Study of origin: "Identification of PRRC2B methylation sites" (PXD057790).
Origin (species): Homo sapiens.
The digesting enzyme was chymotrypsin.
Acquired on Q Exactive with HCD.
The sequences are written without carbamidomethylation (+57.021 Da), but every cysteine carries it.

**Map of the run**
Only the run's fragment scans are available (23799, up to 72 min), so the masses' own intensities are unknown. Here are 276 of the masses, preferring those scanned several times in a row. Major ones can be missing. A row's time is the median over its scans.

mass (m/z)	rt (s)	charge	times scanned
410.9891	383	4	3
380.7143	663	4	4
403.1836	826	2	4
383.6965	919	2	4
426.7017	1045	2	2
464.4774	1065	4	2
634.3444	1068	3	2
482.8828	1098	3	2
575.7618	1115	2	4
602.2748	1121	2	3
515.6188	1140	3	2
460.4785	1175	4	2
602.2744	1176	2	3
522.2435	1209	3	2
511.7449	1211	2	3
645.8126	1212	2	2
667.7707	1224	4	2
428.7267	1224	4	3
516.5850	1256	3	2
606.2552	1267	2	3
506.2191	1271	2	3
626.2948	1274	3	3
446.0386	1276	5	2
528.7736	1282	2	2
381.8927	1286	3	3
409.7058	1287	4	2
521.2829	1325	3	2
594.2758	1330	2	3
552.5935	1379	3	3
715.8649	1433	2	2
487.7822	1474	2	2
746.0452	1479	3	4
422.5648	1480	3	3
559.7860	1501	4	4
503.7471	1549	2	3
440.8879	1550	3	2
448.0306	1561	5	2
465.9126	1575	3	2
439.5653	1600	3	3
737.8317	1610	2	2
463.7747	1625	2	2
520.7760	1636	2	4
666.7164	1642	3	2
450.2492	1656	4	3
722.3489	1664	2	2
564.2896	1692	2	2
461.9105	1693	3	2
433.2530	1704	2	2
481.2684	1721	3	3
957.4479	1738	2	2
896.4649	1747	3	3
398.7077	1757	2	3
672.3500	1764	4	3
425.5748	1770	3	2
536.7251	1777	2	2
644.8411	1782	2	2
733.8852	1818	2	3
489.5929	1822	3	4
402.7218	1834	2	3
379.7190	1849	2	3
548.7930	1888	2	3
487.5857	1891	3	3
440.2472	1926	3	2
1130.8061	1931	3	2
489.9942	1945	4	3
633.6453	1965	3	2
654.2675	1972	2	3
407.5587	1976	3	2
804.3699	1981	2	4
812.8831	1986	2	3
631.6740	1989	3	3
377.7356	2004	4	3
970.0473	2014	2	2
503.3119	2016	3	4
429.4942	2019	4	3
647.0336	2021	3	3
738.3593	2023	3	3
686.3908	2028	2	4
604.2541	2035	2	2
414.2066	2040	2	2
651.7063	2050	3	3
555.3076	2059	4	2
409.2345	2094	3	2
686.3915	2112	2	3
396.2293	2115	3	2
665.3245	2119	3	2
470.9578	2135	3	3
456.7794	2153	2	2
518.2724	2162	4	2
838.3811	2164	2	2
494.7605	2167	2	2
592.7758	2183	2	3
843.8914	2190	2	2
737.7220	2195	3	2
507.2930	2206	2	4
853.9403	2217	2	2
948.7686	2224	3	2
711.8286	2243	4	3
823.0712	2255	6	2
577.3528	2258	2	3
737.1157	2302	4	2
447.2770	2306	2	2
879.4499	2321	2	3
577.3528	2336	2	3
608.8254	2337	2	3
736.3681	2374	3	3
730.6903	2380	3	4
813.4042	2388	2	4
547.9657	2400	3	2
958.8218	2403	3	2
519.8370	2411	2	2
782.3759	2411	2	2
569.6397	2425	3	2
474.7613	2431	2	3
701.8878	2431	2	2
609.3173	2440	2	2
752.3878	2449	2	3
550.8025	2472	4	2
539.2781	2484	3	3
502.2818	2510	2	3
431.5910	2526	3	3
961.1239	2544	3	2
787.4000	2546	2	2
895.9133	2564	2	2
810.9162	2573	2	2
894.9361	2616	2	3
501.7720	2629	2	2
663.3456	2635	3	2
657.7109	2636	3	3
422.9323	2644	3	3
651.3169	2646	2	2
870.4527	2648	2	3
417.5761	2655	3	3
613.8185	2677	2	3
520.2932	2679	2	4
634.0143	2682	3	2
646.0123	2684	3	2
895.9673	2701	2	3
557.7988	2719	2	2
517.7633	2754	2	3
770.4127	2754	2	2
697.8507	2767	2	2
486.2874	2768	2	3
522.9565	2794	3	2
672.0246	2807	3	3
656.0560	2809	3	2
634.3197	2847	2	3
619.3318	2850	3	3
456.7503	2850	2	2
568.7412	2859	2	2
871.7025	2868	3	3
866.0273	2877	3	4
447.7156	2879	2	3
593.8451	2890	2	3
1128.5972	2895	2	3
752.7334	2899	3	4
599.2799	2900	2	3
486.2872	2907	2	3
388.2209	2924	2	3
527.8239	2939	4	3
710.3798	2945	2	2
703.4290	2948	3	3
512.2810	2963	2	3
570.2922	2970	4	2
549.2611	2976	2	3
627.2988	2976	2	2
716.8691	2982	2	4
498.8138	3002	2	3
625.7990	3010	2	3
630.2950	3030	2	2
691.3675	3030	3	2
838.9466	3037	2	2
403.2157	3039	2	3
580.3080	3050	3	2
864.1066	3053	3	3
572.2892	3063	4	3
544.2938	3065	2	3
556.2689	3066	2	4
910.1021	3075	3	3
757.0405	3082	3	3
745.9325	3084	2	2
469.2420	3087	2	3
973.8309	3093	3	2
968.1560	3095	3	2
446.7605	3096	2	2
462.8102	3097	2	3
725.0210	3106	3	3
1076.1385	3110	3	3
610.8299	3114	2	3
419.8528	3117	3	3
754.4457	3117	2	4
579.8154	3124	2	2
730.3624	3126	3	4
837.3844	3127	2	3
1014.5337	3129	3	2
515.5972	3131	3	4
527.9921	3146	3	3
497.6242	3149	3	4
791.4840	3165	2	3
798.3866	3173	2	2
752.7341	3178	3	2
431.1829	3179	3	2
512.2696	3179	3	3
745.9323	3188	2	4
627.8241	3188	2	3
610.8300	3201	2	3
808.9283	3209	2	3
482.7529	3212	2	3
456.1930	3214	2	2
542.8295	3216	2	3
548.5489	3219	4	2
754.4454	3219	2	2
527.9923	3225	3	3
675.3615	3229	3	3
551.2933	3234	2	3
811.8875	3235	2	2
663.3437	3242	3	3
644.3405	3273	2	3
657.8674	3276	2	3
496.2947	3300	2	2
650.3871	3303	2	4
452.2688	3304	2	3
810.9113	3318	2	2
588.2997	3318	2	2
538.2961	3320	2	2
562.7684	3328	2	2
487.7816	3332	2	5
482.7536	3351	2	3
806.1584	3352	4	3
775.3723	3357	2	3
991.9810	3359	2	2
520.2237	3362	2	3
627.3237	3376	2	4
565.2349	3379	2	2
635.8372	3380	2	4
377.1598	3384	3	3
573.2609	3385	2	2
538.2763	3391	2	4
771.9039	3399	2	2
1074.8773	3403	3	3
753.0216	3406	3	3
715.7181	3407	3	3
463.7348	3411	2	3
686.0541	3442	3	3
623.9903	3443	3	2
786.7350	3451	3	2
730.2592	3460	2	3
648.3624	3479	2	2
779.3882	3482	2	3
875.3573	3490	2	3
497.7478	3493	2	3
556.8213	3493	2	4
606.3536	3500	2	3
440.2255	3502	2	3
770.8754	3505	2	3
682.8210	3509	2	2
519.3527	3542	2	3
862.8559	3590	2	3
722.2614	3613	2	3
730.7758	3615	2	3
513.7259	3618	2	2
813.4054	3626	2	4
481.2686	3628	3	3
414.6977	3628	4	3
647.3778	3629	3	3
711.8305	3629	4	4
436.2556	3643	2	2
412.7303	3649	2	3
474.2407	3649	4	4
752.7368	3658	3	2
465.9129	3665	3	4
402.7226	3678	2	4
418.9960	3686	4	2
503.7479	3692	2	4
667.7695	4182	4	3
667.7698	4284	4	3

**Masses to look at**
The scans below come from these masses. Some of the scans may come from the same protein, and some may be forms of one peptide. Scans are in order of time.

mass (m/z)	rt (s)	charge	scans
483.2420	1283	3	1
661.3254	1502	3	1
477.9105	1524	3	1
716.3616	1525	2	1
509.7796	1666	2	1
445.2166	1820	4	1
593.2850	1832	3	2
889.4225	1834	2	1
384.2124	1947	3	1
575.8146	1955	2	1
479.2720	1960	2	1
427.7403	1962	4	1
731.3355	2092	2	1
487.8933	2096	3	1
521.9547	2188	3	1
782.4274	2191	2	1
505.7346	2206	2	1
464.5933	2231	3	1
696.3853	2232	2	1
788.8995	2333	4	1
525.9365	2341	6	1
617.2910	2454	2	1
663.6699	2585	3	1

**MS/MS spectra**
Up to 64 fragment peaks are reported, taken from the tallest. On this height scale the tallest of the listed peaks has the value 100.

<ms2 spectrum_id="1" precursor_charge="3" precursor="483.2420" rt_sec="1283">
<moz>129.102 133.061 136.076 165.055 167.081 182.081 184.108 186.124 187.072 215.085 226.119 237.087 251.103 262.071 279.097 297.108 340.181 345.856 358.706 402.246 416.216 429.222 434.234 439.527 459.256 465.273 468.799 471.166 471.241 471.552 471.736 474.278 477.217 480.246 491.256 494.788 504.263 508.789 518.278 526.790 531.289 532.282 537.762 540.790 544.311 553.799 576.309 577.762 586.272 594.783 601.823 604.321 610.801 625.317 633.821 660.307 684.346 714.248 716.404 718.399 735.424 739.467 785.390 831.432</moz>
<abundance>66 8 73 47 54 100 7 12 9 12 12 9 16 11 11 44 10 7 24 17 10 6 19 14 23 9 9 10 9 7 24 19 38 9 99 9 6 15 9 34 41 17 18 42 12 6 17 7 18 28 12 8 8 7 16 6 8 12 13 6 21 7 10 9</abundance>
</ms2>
Fragment matches: y1 +Y (182.08); y2 +D (297.11); b7²⁺ (434.23); b8²⁺ +N (491.26); b9²⁺ +V (540.79); b10²⁺ +A (576.31); b11²⁺ +D (633.82); y2-H2O (279.10); b9-NH3²⁺ (532.28); immonium Y (136.08)
Peptide: RKHIM(ox)GQNVADY - 0.90

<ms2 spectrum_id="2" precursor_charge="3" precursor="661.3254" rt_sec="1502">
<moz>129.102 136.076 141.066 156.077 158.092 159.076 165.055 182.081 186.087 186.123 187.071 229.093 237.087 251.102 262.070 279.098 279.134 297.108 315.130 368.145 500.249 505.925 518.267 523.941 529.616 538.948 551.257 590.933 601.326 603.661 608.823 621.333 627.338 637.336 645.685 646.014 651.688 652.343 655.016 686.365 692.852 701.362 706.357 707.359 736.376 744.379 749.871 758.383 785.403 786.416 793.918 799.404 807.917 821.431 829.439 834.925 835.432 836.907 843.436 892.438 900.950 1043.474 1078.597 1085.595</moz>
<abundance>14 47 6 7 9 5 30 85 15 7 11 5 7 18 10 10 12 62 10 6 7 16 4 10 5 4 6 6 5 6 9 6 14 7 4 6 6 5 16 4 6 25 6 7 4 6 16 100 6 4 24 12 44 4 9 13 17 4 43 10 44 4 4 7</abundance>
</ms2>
Against scan 1, this peptide measures about 534.25 Da heavier. Shared peaks include scan 1's y1 and y2. Shifted by that mass, divided by the ion's charge: that scan's b7²⁺ to 701.36 (b12²⁺ here), b8²⁺ to 758.38 (b13²⁺ here), b9²⁺ to 807.92 (b14²⁺ here), b10²⁺ to 843.44 (b15²⁺ here), b11²⁺ to 900.95 (b16²⁺ here).
Fragment matches: y1 +Y (182.08); y2 +D (297.11); y3 +A (368.15); b2 +NA (186.09); b3 +E (315.13); b5 +VH (551.26); b6 +R (707.36); b9 +KHI (1085.60); b10²⁺ +M (608.82); b11²⁺ +G (637.34); b12²⁺ +Q (701.36); b13²⁺ +N (758.38); b14²⁺ +V (807.92); b15²⁺ +A (843.44); b16²⁺ +D (900.95); y2-H2O (279.10); b12-NH3²⁺ (692.85); b13-NH3²⁺ (749.87); b14-NH3²⁺ (799.40); b15-NH3²⁺ (834.93); b16-NH3²⁺ (892.44); a2 (158.09); int AD-CO (159.08); int AD (187.07); immonium Y (136.08); b15-NH3²⁺ M+1 (835.43)
Peptide: NAEVHRKHIMGQNVADY - 0.99

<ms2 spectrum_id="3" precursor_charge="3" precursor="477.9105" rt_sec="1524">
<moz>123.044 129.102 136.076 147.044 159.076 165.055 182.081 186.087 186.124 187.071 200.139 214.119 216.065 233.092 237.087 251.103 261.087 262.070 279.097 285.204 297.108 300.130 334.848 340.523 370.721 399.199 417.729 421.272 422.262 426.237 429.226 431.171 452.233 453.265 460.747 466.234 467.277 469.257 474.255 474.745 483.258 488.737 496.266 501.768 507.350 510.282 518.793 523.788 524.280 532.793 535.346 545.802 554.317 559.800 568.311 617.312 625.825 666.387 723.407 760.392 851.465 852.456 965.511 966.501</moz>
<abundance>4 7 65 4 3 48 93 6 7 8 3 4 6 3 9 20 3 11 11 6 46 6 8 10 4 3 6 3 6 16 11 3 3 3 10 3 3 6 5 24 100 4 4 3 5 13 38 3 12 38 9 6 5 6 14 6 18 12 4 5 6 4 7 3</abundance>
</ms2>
Compared with scan 1, the neutral mass is about 15.99 Da lighter. The peaks in common include scan 1's y1 and y2. Moved by the same mass, divided by the ion's charge: that scan's b7²⁺ to 426.24, b8²⁺ to 483.26, b9²⁺ to 532.79, b10²⁺ to 568.31, b11²⁺ to 625.83.
Fragment matches: y1 +Y (182.08); y2 +D (297.11); b2 +RK (285.20); b3 +H (422.26); b4 +I (535.35); b5 +M (666.39); b6 +G (723.41); b7 +Q (851.47); b7²⁺ (426.24); b8 +N (965.51); b8²⁺ (483.26); b9²⁺ +V (532.79); b10²⁺ +A (568.31); b11²⁺ +D (625.83); y2-H2O (279.10); b8-H2O²⁺ (474.26); b8-NH3²⁺ (474.75); b9-H2O²⁺ (523.79); b9-NH3²⁺ (524.28); b10-NH3²⁺ (559.80); b11-NH3²⁺ (617.31); a4 (507.35); int AD-CO (159.08); int GQ (186.09); int NV-CO (186.12); int AD (187.07); int NV (214.12); int GQN (300.13); int GQNV (399.20); int MGQN (431.17); int KHIM (510.28); immonium Y (136.08)
Peptide: RKHIMGQNVADY - 0.99

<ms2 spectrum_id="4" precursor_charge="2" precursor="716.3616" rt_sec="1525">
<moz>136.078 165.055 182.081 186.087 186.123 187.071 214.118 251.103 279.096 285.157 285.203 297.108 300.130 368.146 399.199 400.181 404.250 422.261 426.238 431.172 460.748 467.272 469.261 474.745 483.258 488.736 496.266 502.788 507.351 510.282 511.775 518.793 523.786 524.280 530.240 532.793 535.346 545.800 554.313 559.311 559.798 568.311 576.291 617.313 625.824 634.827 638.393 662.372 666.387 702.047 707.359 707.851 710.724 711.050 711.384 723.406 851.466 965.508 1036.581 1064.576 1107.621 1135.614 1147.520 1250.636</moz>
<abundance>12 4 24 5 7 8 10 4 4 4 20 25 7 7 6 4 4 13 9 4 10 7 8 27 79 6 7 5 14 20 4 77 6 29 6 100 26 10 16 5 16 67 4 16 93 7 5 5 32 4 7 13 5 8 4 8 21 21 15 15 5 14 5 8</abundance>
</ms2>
The same neutral mass as scan 3, in a different charge state and at about the same time. The peaks in common include scan 3's b7²⁺, b8, b8²⁺, b9²⁺, b10²⁺, b11²⁺, y1 and y2.
Fragment matches: y1 +Y (182.08); y2 +D (297.11); y3 +A (368.15); y10 (1147.52); b2 +RK (285.20); b3 +H (422.26); b4 +I (535.35); b5 +M (666.39); b6 +G (723.41); b7 +Q (851.47); b7²⁺ (426.24); b8 +N (965.51); b8²⁺ (483.26); b9 +V (1064.58); b9²⁺ (532.79); b10 +A (1135.61); b10²⁺ (568.31); b11 +D (1250.64); b11²⁺ (625.82); y2-H2O (279.10); b3-H2O (404.25); b8-NH3²⁺ (474.75); b9-H2O²⁺ (523.79); b9-NH3²⁺ (524.28); b10-H2O²⁺ (559.31); b10-NH3²⁺ (559.80); b11-NH3²⁺ (617.31); a4 (507.35); a5 (638.39); a9 (1036.58); a10 (1107.62); parent-H2O²⁺ (707.36); parent-NH3²⁺ (707.85); int GQ (186.09); int NV-CO (186.12); int AD (187.07); int NV (214.12); int NVA (285.16); int GQN (300.13); int GQNV (399.20); int NVAD (400.18); int MGQN (431.17); int KHIM (510.28); immonium Y (136.08)
Peptide: RKHIMGQNVADY - 0.99

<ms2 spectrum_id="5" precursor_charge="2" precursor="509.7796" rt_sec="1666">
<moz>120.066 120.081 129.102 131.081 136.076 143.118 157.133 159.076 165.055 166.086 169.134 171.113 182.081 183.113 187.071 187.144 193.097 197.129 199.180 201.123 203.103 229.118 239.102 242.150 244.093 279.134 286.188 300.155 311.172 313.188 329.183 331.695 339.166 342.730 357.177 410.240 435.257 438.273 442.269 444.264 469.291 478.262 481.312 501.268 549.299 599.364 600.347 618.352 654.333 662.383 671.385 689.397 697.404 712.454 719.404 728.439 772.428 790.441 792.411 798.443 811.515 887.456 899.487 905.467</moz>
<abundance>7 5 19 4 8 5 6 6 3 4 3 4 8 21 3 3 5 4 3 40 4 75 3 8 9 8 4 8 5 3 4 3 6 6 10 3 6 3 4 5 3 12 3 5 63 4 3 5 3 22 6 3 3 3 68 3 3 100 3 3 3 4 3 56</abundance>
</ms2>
Fragment matches: y1 +T (120.07); y4 +RTT (478.26); y5 +A (549.30); y6 +L (662.38); y6²⁺ (331.70); y7 +G (719.40); y8 +A (790.44); y9 +D (905.47); b2 +LD (229.12); b3 +A (300.16); b4 +G (357.18); b7 +LAR (697.40); b8 +T (798.44); b9 +T (899.49); y2-H2O (203.10); y8-H2O (772.43); y9-H2O (887.46); b4-H2O (339.17); a2 (201.12); a4 (329.18); parent-NH3²⁺ (501.27); int GL-CO (143.12); int DA-CO (159.08); int GL (171.11); int DA (187.07); int AGL (242.15); int DAG (244.09); int AGLA (313.19)
Peptide: LDAGLARTTT - 0.99

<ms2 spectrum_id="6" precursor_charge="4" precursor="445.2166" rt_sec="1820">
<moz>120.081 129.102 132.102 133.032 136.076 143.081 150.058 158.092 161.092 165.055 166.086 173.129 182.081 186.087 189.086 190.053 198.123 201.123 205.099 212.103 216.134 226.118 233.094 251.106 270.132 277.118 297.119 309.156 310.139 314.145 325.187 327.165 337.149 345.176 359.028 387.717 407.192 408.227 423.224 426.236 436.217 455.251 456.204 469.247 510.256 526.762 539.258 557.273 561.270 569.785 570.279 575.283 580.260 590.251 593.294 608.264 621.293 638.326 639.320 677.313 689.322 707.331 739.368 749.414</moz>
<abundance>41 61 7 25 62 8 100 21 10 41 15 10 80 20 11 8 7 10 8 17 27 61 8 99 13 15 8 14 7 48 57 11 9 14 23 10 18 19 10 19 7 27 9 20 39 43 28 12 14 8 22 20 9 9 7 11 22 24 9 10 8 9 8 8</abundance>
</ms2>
Fragment matches: y1 +F (166.09); y3 +KE (423.22); y4 +S (510.26); b2 +ST (189.09); b7²⁺ (387.72); b8²⁺ +Y (469.25); b9²⁺ +D (526.76); b10²⁺ +S (570.28); y2-H2O (277.12); y5-H2O (621.29); b10-H2O²⁺ (561.27); a2 (161.09); int ESK-H2O (327.17); int ESK (345.18); immonium F (120.08); immonium Y (136.08)
Peptide: STKRFPGYDSESKEF - 0.99

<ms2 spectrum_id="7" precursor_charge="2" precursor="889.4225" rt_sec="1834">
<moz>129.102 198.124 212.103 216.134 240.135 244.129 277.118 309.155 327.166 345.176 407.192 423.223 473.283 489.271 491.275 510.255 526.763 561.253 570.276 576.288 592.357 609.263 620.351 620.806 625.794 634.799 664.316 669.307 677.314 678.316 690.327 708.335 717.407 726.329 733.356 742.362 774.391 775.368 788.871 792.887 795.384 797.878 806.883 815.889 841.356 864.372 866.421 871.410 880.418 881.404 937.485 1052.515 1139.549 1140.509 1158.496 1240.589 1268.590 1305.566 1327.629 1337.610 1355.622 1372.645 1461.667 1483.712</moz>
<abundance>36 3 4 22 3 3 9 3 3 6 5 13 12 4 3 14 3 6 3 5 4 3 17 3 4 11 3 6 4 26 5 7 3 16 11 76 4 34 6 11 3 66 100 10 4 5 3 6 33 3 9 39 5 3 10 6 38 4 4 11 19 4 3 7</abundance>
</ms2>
The same neutral mass as scan 6, in a different charge state and at about the same time. Recurring here: that scan's b9²⁺, b10²⁺, y3 and y4.
Fragment matches: y3 +KEF (423.22); y4 +S (510.26); y6 +SE (726.33); y7 +D (841.36); y10 +PGY (1158.50); y11 +F (1305.57); y12 +R (1461.67); y13²⁺ +K (795.38); b4 (473.28); b5 +F (620.35); b6 +P (717.41); b8 +GY (937.49); b9 +D (1052.52); b9²⁺ (526.76); b10 +S (1139.55); b10²⁺ (570.28); b11 +E (1268.59); b11²⁺ (634.80); b12 +S (1355.62); b12²⁺ (678.32); b13 +K (1483.71); b13²⁺ (742.36); b14²⁺ +E (806.88); y2-H2O (277.12); b11-H2O²⁺ (625.79); b12-H2O (1337.61); b12-H2O²⁺ (669.31); b13-H2O²⁺ (733.36); b14-H2O²⁺ (797.88); a5 (592.36); a11 (1240.59); a12 (1327.63); parent-H2O²⁺ (880.42); int SK-H2O (198.12); int SK (216.13); int ESK-H2O (327.17); int ESK (345.18)
Peptide: STKRFPGYDSESKEF - 0.99

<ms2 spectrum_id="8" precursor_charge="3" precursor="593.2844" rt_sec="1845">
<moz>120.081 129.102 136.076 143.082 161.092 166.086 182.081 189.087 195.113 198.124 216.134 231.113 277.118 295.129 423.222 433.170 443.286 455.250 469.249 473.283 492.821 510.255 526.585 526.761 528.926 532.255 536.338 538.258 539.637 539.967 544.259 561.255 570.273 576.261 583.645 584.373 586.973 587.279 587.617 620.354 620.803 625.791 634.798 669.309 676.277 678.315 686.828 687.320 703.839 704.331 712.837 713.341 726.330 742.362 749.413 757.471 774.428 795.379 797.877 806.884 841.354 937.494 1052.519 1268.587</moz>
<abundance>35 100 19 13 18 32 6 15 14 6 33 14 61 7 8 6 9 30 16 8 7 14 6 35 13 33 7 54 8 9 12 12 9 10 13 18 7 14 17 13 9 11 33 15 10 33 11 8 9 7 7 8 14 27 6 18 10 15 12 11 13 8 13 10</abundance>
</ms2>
Same neutral mass as scan 7, in a different charge state and at about the same time. The peaks in common include that scan's b12²⁺, b13²⁺, b14²⁺, y3, y4, y6, y7 and y13²⁺.
Fragment matches: y1 +F (166.09); y2 +E (295.13); y3 +K (423.22); y4 +S (510.26); y6 +SE (726.33); y7 +D (841.35); y13²⁺ (795.38); b2 +ST (189.09); b4 +KR (473.28); b5 +F (620.35); b7 +PG (774.43); b8 +Y (937.49); b8²⁺ (469.25); b9 +D (1052.52); b9²⁺ (526.76); b10²⁺ +S (570.27); b11 +E (1268.59); b11²⁺ (634.80); b12²⁺ +S (678.32); b13²⁺ +K (742.36); b14²⁺ +E (806.88); y2-H2O (277.12); b11-H2O²⁺ (625.79); b12-H2O²⁺ (669.31); b14-H2O²⁺ (797.88); a2 (161.09); parent-H2O³⁺ (587.28); int SK-H2O (198.12); int SK (216.13); int PGYD (433.17); immonium F (120.08); immonium Y (136.08); parent-H2O³⁺ M+1 (587.62)
Peptide: STKRFPGYDSESKEF - 0.99

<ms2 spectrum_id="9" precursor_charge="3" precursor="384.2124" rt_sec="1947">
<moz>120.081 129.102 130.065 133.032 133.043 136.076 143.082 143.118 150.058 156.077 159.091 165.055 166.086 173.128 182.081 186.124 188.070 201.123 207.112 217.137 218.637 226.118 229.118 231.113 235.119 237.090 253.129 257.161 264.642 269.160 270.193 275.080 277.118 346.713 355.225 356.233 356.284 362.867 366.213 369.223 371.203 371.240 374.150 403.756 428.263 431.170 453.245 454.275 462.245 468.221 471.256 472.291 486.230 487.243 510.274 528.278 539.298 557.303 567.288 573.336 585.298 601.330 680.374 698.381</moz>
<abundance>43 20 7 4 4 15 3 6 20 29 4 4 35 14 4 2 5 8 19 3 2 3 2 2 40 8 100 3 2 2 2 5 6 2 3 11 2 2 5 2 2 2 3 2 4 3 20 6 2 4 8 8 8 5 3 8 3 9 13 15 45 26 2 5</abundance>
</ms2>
Fragment matches: y1 +H (156.08); y2 +P (253.13); y3 +I (366.21); y4 +S (453.25); y7 +GGL (680.37); b2 +KG (186.12); b3 +A (257.16); b5 +VD (471.26); b6 +G (528.28); b6²⁺ (264.64); b7 +G (585.30); b8 +L (698.38); y2-H2O (235.12); b3-H2O²⁺ (120.08); b7-H2O (567.29); a7 (557.30); int LS-CO (173.13); int LS (201.12)
Peptide: KGAVDGGLSIPH - 0.99

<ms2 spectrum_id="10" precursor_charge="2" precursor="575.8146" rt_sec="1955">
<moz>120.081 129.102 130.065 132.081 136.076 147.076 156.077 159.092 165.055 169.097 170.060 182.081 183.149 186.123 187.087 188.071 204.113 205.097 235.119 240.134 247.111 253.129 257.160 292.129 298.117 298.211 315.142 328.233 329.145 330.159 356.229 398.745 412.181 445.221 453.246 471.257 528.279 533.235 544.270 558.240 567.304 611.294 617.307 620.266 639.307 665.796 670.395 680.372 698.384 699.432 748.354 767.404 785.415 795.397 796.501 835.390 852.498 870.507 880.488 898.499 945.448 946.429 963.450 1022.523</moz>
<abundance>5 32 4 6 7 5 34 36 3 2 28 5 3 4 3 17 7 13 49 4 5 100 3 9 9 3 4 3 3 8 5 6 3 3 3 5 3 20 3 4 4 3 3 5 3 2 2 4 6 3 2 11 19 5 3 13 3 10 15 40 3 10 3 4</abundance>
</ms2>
Same neutral mass as scan 9, in a different charge state and at about the same time. Recurring here: scan 9's b3, b5, b6, b8, y1, y2, y4 and y7.
Fragment matches: y1 +H (156.08); y2 +P (253.13); y4 +SI (453.25); y7 +GGL (680.37); y8 +D (795.40); y11 +GAV (1022.52); b2 +KG (186.12); b3 +A (257.16); b4 +V (356.23); b5 +D (471.26); b6 +G (528.28); b8 +GL (698.38); b9 +S (785.42); b10 +I (898.50); y2-H2O (235.12); b2-NH3 (169.10); b3-NH3 (240.13); b9-H2O (767.40); b10-H2O (880.49); a4 (328.23); a10 (870.51); parent-NH3²⁺ (567.30); int VDGG (329.15)
Peptide: KGAVDGGLSIPH - 0.99

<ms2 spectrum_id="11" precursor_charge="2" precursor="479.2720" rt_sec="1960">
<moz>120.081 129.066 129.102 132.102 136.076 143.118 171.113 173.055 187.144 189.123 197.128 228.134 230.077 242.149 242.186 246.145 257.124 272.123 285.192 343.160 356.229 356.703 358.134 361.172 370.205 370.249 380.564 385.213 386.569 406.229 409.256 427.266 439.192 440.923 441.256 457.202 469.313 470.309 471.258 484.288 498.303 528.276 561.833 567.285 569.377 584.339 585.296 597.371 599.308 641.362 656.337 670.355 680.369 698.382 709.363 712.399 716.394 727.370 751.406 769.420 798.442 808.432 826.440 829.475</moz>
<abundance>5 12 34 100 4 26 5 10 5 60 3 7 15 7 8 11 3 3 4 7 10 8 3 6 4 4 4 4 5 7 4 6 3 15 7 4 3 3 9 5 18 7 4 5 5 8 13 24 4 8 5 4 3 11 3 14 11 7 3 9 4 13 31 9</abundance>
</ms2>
Fragment matches: y1 +L (132.10); y2 +G (189.12); y3 +G (246.15); y4 +D (361.17); y8 (716.39); y9 +L (829.48); b2 +GA (129.07); b3 +L (242.15); b4 +K (370.25); b5 +G (427.27); b6 +A (498.30); b7 +V (597.37); b8 +D (712.40); b8²⁺ (356.70); b9 +G (769.42); b9²⁺ (385.21); b10 +G (826.44); y2-H2O (171.11); y3-H2O (228.13); y4-H2O (343.16); y8-H2O (698.38); b5-H2O (409.26); b9-H2O (751.41); b10-H2O (808.43); a6 (470.31); a7 (569.38); a10 (798.44); int DG (173.06); int DGG (230.08); int LK (242.19); int VDG (272.12); int KGAV (356.23)
Peptide: GALKGAVDGGL - 0.99

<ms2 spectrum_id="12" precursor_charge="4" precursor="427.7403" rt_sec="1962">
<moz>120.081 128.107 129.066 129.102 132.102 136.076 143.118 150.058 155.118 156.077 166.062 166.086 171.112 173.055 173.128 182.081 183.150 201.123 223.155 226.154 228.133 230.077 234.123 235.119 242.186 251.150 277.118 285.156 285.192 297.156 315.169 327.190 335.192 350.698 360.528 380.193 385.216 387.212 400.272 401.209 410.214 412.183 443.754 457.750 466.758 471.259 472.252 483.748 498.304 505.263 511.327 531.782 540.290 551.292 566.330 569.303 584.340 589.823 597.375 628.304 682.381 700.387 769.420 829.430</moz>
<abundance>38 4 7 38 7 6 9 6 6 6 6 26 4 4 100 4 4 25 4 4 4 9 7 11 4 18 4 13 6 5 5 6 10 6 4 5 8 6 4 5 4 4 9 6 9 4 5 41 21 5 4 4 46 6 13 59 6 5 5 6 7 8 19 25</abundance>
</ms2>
Relative to scan 11, the neutral mass is about 750.40 Da heavier. Shared peaks include scan 11's b2, b6, b7, b9 and b9²⁺.
Fragment matches: y3 +STK (335.19); y4 +H (472.25); y5 +P (569.30); y5²⁺ (285.16); y6 +I (682.38); y6³⁺ (228.13); b2 +GA (129.07); b6 (498.30); b7 +V (597.38); b9 +DG (769.42); b9²⁺ (385.22); y1-H2O (129.10); y5-H2O (551.29); int DGG (230.08); int GGLS (315.17)
Peptide: GALKGAVDGGLSIPHSTK - 0.90

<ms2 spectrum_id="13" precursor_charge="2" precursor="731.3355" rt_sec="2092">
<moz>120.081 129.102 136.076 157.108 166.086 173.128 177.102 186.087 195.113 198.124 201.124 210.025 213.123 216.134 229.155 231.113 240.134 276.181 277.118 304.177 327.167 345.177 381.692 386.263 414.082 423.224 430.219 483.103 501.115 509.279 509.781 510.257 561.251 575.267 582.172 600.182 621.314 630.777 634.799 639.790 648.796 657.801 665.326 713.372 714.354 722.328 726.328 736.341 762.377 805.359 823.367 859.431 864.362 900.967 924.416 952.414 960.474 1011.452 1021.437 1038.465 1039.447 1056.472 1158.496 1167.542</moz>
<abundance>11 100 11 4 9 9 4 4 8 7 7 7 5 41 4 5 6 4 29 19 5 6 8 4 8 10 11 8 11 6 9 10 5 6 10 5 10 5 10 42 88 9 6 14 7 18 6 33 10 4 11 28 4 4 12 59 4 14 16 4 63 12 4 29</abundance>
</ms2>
Relative to scan 7, the neutral mass is about 316.17 Da lighter. Recurring here: that scan's y3, y4, y6 and y10. Moved by the same mass: scan 7's b5 to 304.18 (b2 here), b8 to 621.31 (b5 here), b9 to 736.34 (b6 here), b10 to 823.37 (b7 here), b11 to 952.41 (b8 here).
Fragment matches: y1 +F (166.09); y3 +KE (423.22); y4 +S (510.26); y6 +SE (726.33); y10 (1158.50); b2 +RF (304.18); b5 +PGY (621.31); b6 +D (736.34); b7 +S (823.37); b8 +E (952.41); b9 +S (1039.45); b10 +K (1167.54); b11²⁺ +E (648.80); y2-H2O (277.12); b7-H2O (805.36); b9-H2O (1021.44); b10-H2O²⁺ (575.27); b11-H2O²⁺ (639.79); a2 (276.18); a8 (924.42); a9 (1011.45); parent-H2O²⁺ (722.33); int SK-H2O (198.12); int SK (216.13); int ESK-H2O (327.17); int ESK (345.18); immonium F (120.08); immonium Y (136.08)
Peptide: RFPGYDSESKEF - 0.99

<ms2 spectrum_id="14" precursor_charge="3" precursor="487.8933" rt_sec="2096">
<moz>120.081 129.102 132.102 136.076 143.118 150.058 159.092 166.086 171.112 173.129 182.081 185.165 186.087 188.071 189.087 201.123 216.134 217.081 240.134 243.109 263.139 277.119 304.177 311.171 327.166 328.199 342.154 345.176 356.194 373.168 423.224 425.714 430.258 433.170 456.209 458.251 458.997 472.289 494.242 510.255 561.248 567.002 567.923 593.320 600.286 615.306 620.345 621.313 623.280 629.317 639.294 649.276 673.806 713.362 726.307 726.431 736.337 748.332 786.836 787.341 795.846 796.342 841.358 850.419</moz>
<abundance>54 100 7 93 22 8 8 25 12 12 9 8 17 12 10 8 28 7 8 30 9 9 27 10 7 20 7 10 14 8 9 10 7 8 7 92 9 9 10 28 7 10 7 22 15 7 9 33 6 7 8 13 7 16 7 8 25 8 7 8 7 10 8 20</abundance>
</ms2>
Same neutral mass as scan 13, in a different charge state and at about the same time. Recurring here: scan 13's b2, b5, b6, y1, y3 and y4.
Fragment matches: y1 +F (166.09); y3 +KE (423.22); y4 +S (510.26); y5 +E (639.29); y7 +DS (841.36); b2 +RF (304.18); b4 +PG (458.25); b5 +Y (621.31); b6 +D (736.34); y2-H2O (277.12); a4 (430.26); a5 (593.32); int ESK-H2O (327.17); int ESK (345.18); int PGYD (433.17); immonium F (120.08); immonium Y (136.08)
Peptide: RFPGYDSESKEF - 0.99

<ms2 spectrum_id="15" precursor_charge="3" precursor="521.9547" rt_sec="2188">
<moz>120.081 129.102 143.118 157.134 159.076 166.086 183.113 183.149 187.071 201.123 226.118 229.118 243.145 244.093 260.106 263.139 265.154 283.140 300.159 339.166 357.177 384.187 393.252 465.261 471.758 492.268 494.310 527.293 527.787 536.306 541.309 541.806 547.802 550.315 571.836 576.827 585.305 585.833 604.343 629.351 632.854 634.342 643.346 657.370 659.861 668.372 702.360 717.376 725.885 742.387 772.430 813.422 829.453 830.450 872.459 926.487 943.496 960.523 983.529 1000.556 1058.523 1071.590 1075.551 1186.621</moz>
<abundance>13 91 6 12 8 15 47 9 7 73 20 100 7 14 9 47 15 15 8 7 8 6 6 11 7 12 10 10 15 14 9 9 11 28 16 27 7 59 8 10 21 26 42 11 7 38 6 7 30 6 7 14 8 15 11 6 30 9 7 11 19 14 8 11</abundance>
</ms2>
Against scan 5, this peptide measures about 545.30 Da heavier. The peaks in common include that scan's b2 and b4. Shifted by that mass, divided by the ion's charge: that scan's y6²⁺ to 604.34 (y11²⁺ here).
Fragment matches: y1 +F (166.09); y2 +V (265.15); y3 +K (393.25); y10²⁺ (547.80); y11²⁺ +L (604.34); y12²⁺ +G (632.85); y13²⁺ +A (668.37); y14²⁺ +D (725.89); b2 +LD (229.12); b4 +AG (357.18); y13-NH3²⁺ (659.86); y14-NH3²⁺ (717.38); b4-H2O (339.17); a2 (201.12); int DAG (244.09); immonium F (120.08)
Peptide: LDAGLARTTTGNKVF - 0.99

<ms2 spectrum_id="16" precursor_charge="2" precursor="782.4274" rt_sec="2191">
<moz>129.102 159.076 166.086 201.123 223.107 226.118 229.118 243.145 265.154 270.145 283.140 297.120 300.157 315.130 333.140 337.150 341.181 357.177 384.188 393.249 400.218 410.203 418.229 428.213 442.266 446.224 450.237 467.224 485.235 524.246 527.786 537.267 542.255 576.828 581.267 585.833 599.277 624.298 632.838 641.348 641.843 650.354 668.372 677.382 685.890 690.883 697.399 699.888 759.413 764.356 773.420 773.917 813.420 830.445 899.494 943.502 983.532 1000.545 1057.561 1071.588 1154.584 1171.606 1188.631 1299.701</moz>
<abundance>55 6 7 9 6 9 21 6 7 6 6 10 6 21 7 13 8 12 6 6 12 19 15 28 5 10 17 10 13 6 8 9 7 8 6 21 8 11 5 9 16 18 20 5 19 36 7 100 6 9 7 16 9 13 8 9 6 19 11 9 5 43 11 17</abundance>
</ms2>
The same neutral mass as scan 15, in a different charge state and at about the same time. The peaks in common include scan 15's b2, b4, y1, y2, y3 and y13²⁺.
Fragment matches: y1 +F (166.09); y2 +V (265.15); y3 +K (393.25); y13²⁺ (668.37); b2 +LD (229.12); b3 +A (300.16); b4 +G (357.18); b7 +LAR (697.40); b9 +TT (899.49); b10 +T (1000.55); b11 +G (1057.56); b12 +N (1171.61); b13 +K (1299.70); b13²⁺ (650.35); b14²⁺ +V (699.89); b12-NH3 (1154.58); b13-H2O²⁺ (641.35); b13-NH3²⁺ (641.84); b14-H2O²⁺ (690.88); a2 (201.12); parent-H2O²⁺ (773.42); parent-NH3²⁺ (773.92); int TG (159.08); int NK (243.15)
Peptide: LDAGLARTTTGNKVF - 0.99

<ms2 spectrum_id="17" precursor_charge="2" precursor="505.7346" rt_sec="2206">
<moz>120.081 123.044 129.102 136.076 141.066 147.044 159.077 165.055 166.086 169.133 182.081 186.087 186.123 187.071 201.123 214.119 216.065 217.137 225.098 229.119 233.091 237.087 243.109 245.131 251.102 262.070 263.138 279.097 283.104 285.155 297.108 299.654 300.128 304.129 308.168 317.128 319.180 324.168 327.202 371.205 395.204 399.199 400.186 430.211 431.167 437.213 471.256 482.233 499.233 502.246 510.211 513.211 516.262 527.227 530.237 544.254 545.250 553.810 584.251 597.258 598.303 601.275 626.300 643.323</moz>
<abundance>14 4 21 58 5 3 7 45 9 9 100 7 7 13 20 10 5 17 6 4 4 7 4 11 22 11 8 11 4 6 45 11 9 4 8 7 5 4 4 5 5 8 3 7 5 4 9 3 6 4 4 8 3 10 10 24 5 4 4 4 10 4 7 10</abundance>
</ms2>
Against scan 4, the neutral mass is about 421.25 Da lighter. The peaks in common include that scan's y1 and y2. Moved by the same mass: that scan's b5 to 245.13 (b2 here), b7 to 430.21 (b4 here), b8 to 544.25 (b5 here), b9 to 643.32 (b6 here).
Fragment matches: y1 +Y (182.08); y2 +D (297.11); b2 +IM (245.13); b4 +GQ (430.21); b5 +N (544.25); b6 +V (643.32); y2-H2O (279.10); b5-NH3 (527.23); b6-NH3 (626.30); a2 (217.14); a5 (516.26); int AD-CO (159.08); int GQ (186.09); int NV-CO (186.12); int AD (187.07); int NV (214.12); int QN (243.11); int NVA (285.16); int GQN (300.13); int MGQ (317.13); int GQNV (399.20); immonium Y (136.08)
Peptide: IMGQNVADY - 0.99

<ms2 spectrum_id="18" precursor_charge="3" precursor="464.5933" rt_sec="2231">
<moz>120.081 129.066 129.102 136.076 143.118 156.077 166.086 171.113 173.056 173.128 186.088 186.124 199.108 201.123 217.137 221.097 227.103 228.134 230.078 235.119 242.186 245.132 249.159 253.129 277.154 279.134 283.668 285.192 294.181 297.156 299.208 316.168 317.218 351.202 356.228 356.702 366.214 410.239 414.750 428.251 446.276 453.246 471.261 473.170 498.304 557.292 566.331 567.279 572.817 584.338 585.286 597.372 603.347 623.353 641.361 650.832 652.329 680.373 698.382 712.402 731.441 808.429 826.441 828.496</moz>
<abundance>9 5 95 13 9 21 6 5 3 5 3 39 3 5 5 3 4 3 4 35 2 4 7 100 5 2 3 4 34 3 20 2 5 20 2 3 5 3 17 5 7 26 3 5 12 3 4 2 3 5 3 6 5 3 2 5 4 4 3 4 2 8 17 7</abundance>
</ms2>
Compared with scan 9, the neutral mass is about 241.14 Da heavier. The peaks in common include that scan's y1, y2, y3, y4 and y7. Moved by the same mass: that scan's b3 to 498.30 (b6 here), b5 to 712.40 (b8 here), b7 to 826.44 (b10 here).
Fragment matches: y1 +H (156.08); y2 +P (253.13); y3 +I (366.21); y4 +S (453.25); y5 +L (566.33); y5²⁺ (283.67); y6 +G (623.35); y7 +G (680.37); b2 +GA (129.07); b6 (498.30); b7 +V (597.37); b8 +D (712.40); b8²⁺ (356.70); b10 +GG (826.44); y2-H2O (235.12); b5-NH3 (410.24); b10-H2O (808.43); int GAV (228.13); int DGG (230.08); int LKG (299.21); int KGAV (356.23)
Peptide: GALKGAVDGGLSIPH - 0.99

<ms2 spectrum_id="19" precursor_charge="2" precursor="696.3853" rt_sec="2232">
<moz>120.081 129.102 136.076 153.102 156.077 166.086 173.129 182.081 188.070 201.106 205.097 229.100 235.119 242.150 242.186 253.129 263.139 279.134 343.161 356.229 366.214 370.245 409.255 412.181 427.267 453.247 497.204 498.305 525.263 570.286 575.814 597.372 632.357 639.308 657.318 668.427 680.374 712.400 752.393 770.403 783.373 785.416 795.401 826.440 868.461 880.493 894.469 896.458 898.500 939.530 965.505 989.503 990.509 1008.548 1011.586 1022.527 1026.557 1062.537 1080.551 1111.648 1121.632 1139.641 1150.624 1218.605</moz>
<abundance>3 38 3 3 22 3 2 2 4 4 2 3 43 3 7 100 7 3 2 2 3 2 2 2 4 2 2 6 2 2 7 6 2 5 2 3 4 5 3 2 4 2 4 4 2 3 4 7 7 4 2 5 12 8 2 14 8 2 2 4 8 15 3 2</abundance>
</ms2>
Same neutral mass as scan 18, at another charge and at about the same time. Shared peaks include scan 18's b7, b8, b10, y1, y2, y3, y4 and y7.
Fragment matches: y1 +H (156.08); y2 +P (253.13); y3 +I (366.21); y4 +S (453.25); y7 +GGL (680.37); y8 +D (795.40); y9 +V (894.47); y10 +A (965.51); y11 +G (1022.53); y12 +K (1150.62); y12²⁺ (575.81); y13²⁺ +L (632.36); b3 +GAL (242.15); b4 +K (370.25); b5 +G (427.27); b6 +A (498.31); b7 +V (597.37); b8 +D (712.40); b10 +GG (826.44); b11 +L (939.53); b12 +S (1026.56); b13 +I (1139.64); y2-H2O (235.12); b5-H2O (409.26); b9-NH3 (752.39); b12-H2O (1008.55); b13-H2O (1121.63); a13 (1111.65); int LK (242.19); int GAVD (343.16); int KGAV (356.23)
Peptide: GALKGAVDGGLSIPH - 0.99

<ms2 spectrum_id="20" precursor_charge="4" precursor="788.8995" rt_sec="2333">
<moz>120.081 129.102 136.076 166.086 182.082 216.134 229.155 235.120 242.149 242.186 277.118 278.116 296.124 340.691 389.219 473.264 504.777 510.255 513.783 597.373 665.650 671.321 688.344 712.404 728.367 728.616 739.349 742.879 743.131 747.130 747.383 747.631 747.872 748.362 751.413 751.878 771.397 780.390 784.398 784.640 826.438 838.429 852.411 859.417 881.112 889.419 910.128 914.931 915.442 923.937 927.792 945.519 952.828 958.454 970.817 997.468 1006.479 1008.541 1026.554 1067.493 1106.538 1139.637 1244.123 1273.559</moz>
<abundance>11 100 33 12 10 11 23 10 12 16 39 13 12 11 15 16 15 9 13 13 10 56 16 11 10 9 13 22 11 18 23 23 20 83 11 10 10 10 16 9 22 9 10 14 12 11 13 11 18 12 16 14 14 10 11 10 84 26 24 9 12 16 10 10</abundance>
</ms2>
Fragment matches: y1 +F (166.09); y4 +SKE (510.26); y15²⁺ (889.42); y17²⁺ +PH (1006.48); y17³⁺ (671.32); y19²⁺ +SI (1106.54); y26³⁺ (927.79); b3 +GAL (242.15); b7 (597.37); b8 +D (712.40); b10 +GG (826.44); b12 +LS (1026.55); b12²⁺ (513.78); b13 +I (1139.64); b26³⁺ (881.11); b27³⁺ +S (910.13); b28³⁺ +K (952.83); y2-H2O (277.12); y17-H2O²⁺ (997.47); b9-H2O (751.41); b12-H2O (1008.54); b12-H2O²⁺ (504.78); int SK (216.13); int PH (235.12); int LK (242.19); immonium F (120.08); immonium Y (136.08)
Peptide: GALKGAVDGGLSIPHSTKRFPGYDSESKEF picked at isotope +2 - 0.90

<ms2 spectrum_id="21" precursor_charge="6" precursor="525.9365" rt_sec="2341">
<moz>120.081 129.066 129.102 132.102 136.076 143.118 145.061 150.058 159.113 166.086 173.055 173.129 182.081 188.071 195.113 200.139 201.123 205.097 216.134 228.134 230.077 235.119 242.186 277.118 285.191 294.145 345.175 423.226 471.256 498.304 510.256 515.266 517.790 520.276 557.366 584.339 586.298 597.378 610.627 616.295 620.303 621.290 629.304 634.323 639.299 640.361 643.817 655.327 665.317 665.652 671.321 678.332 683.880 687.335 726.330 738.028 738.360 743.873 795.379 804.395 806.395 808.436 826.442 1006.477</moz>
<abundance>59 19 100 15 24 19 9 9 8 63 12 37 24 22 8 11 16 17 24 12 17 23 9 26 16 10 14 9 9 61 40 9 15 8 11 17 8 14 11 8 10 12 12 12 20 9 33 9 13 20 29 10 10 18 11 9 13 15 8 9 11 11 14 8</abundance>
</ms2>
Relative to scan 6, the neutral mass is about 1372.74 Da heavier. Recurring here: that scan's y1, y3 and y4.
Fragment matches: y1 +F (166.09); y3 +KE (423.23); y4 +S (510.26); y5 +E (639.30); y6 +S (726.33); y13²⁺ (795.38); y17²⁺ (1006.48); y17³⁺ (671.32); y19³⁺ +SI (738.03); b2 +GA (129.07); b6 (498.30); b7 +V (597.38); b10 +DGG (826.44); y2-H2O (277.12); y5-H2O (621.29); b10-H2O (808.44); int GAV (228.13); int DGG (230.08); int ESK (345.18); immonium F (120.08); immonium Y (136.08); y19³⁺ M+1 (738.36)
Peptide: GALKGAVDGGLSIPHSTKRFPGYDSESKEF - 0.90

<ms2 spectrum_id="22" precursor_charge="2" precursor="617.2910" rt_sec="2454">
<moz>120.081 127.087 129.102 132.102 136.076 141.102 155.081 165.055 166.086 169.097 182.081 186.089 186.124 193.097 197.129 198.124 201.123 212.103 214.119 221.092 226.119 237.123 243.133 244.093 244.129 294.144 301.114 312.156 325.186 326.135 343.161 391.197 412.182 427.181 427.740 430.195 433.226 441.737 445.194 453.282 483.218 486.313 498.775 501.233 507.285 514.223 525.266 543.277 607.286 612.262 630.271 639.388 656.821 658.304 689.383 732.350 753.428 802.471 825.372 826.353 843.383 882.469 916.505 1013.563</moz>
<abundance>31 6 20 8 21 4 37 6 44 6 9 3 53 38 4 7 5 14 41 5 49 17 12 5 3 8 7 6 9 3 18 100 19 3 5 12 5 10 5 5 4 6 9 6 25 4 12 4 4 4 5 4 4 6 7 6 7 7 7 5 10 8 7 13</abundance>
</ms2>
Fragment matches: y1 +F (166.09); y2 +A (237.12); y3 +G (294.14); y4 +P (391.20); b2 +NV (214.12); b3 +E (343.16); b4 +S (430.20); b5 +I (543.28); b6 +D (658.30); b8 +GQ (843.38); b3-NH3 (326.14); b4-H2O (412.18); b5-H2O (525.27); b8-H2O (825.37); b8-NH3 (826.35); a2 (186.12); int PG-CO (127.09); int PG (155.08); int GQ (186.09); int QP-CO (198.12); int SI (201.12); int QP (226.12); int DGQ (301.11); int ESID (445.19); immonium F (120.08)
Peptide: NVESIDGQPGAF - 0.99

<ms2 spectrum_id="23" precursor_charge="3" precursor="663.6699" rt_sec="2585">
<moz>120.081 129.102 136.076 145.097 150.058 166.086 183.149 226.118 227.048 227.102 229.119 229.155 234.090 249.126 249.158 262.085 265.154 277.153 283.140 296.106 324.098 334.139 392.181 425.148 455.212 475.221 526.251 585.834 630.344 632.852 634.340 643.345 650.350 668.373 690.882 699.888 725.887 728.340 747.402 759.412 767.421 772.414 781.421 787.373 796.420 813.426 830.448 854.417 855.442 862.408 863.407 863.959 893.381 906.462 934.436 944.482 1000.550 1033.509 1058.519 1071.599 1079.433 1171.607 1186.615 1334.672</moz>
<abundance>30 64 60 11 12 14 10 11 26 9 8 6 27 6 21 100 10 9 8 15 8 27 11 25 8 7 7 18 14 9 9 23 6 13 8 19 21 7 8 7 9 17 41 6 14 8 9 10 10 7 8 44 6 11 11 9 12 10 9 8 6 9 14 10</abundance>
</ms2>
Fragment matches: y1 +F (166.09); y2 +V (265.15); y12²⁺ (632.85); y13²⁺ +A (668.37); y14²⁺ +D (725.89); y16²⁺ +YL (863.96); b2 +TC (262.09); b3 +Y (425.15); y16-NH3²⁺ (855.44); a2 (234.09); int YLD (392.18); immonium F (120.08); immonium Y (136.08)
Peptide: TCYLDAGLARTTTGNKVF picked at isotope +1 - 0.90

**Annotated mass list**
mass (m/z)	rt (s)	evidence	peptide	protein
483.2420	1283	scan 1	RKHIM(ox)GQNVADY	RPL5
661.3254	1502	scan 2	NAEVHRKHIMGQNVADY	RPL5
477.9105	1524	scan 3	RKHIMGQNVADY	RPL5
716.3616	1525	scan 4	RKHIMGQNVADY	RPL5
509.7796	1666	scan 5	LDAGLARTTT	RPL5
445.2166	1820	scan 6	STKRFPGYDSESKEF	RPL5
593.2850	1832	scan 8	STKRFPGYDSESKEF	RPL5
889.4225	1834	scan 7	STKRFPGYDSESKEF	RPL5
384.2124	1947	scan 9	KGAVDGGLSIPH	RPL5
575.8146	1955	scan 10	KGAVDGGLSIPH	RPL5
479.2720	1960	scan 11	GALKGAVDGGL	RPL5
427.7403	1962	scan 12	GALKGAVDGGLSIPHSTK	RPL5
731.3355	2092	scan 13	RFPGYDSESKEF	RPL5
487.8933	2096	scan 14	RFPGYDSESKEF	RPL5
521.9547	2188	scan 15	LDAGLARTTTGNKVF	RPL5
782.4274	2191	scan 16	LDAGLARTTTGNKVF	RPL5
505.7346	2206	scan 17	IMGQNVADY	RPL5
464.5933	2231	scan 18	GALKGAVDGGLSIPH	RPL5
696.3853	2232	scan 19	GALKGAVDGGLSIPH	RPL5
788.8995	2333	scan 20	GALKGAVDGGLSIPHSTKRFPGYDSESKEF picked at isotope +2	RPL5
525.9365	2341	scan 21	GALKGAVDGGLSIPHSTKRFPGYDSESKEF	RPL5
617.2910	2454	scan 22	NVESIDGQPGAF	RPL5
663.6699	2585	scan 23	TCYLDAGLARTTTGNKVF picked at isotope +1	RPL5

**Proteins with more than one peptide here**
- Scans 1, 2, 3, 4, 5, 6, 7, 8, 9, 10, 11, 12, 13, 14, 15, 16, 17, 18, 19, 20, 21, 22 and 23: 14 peptides of Large ribosomal subunit protein uL18 (RPL5, P46777). These scans cover residues 131-207 of its 297 residues.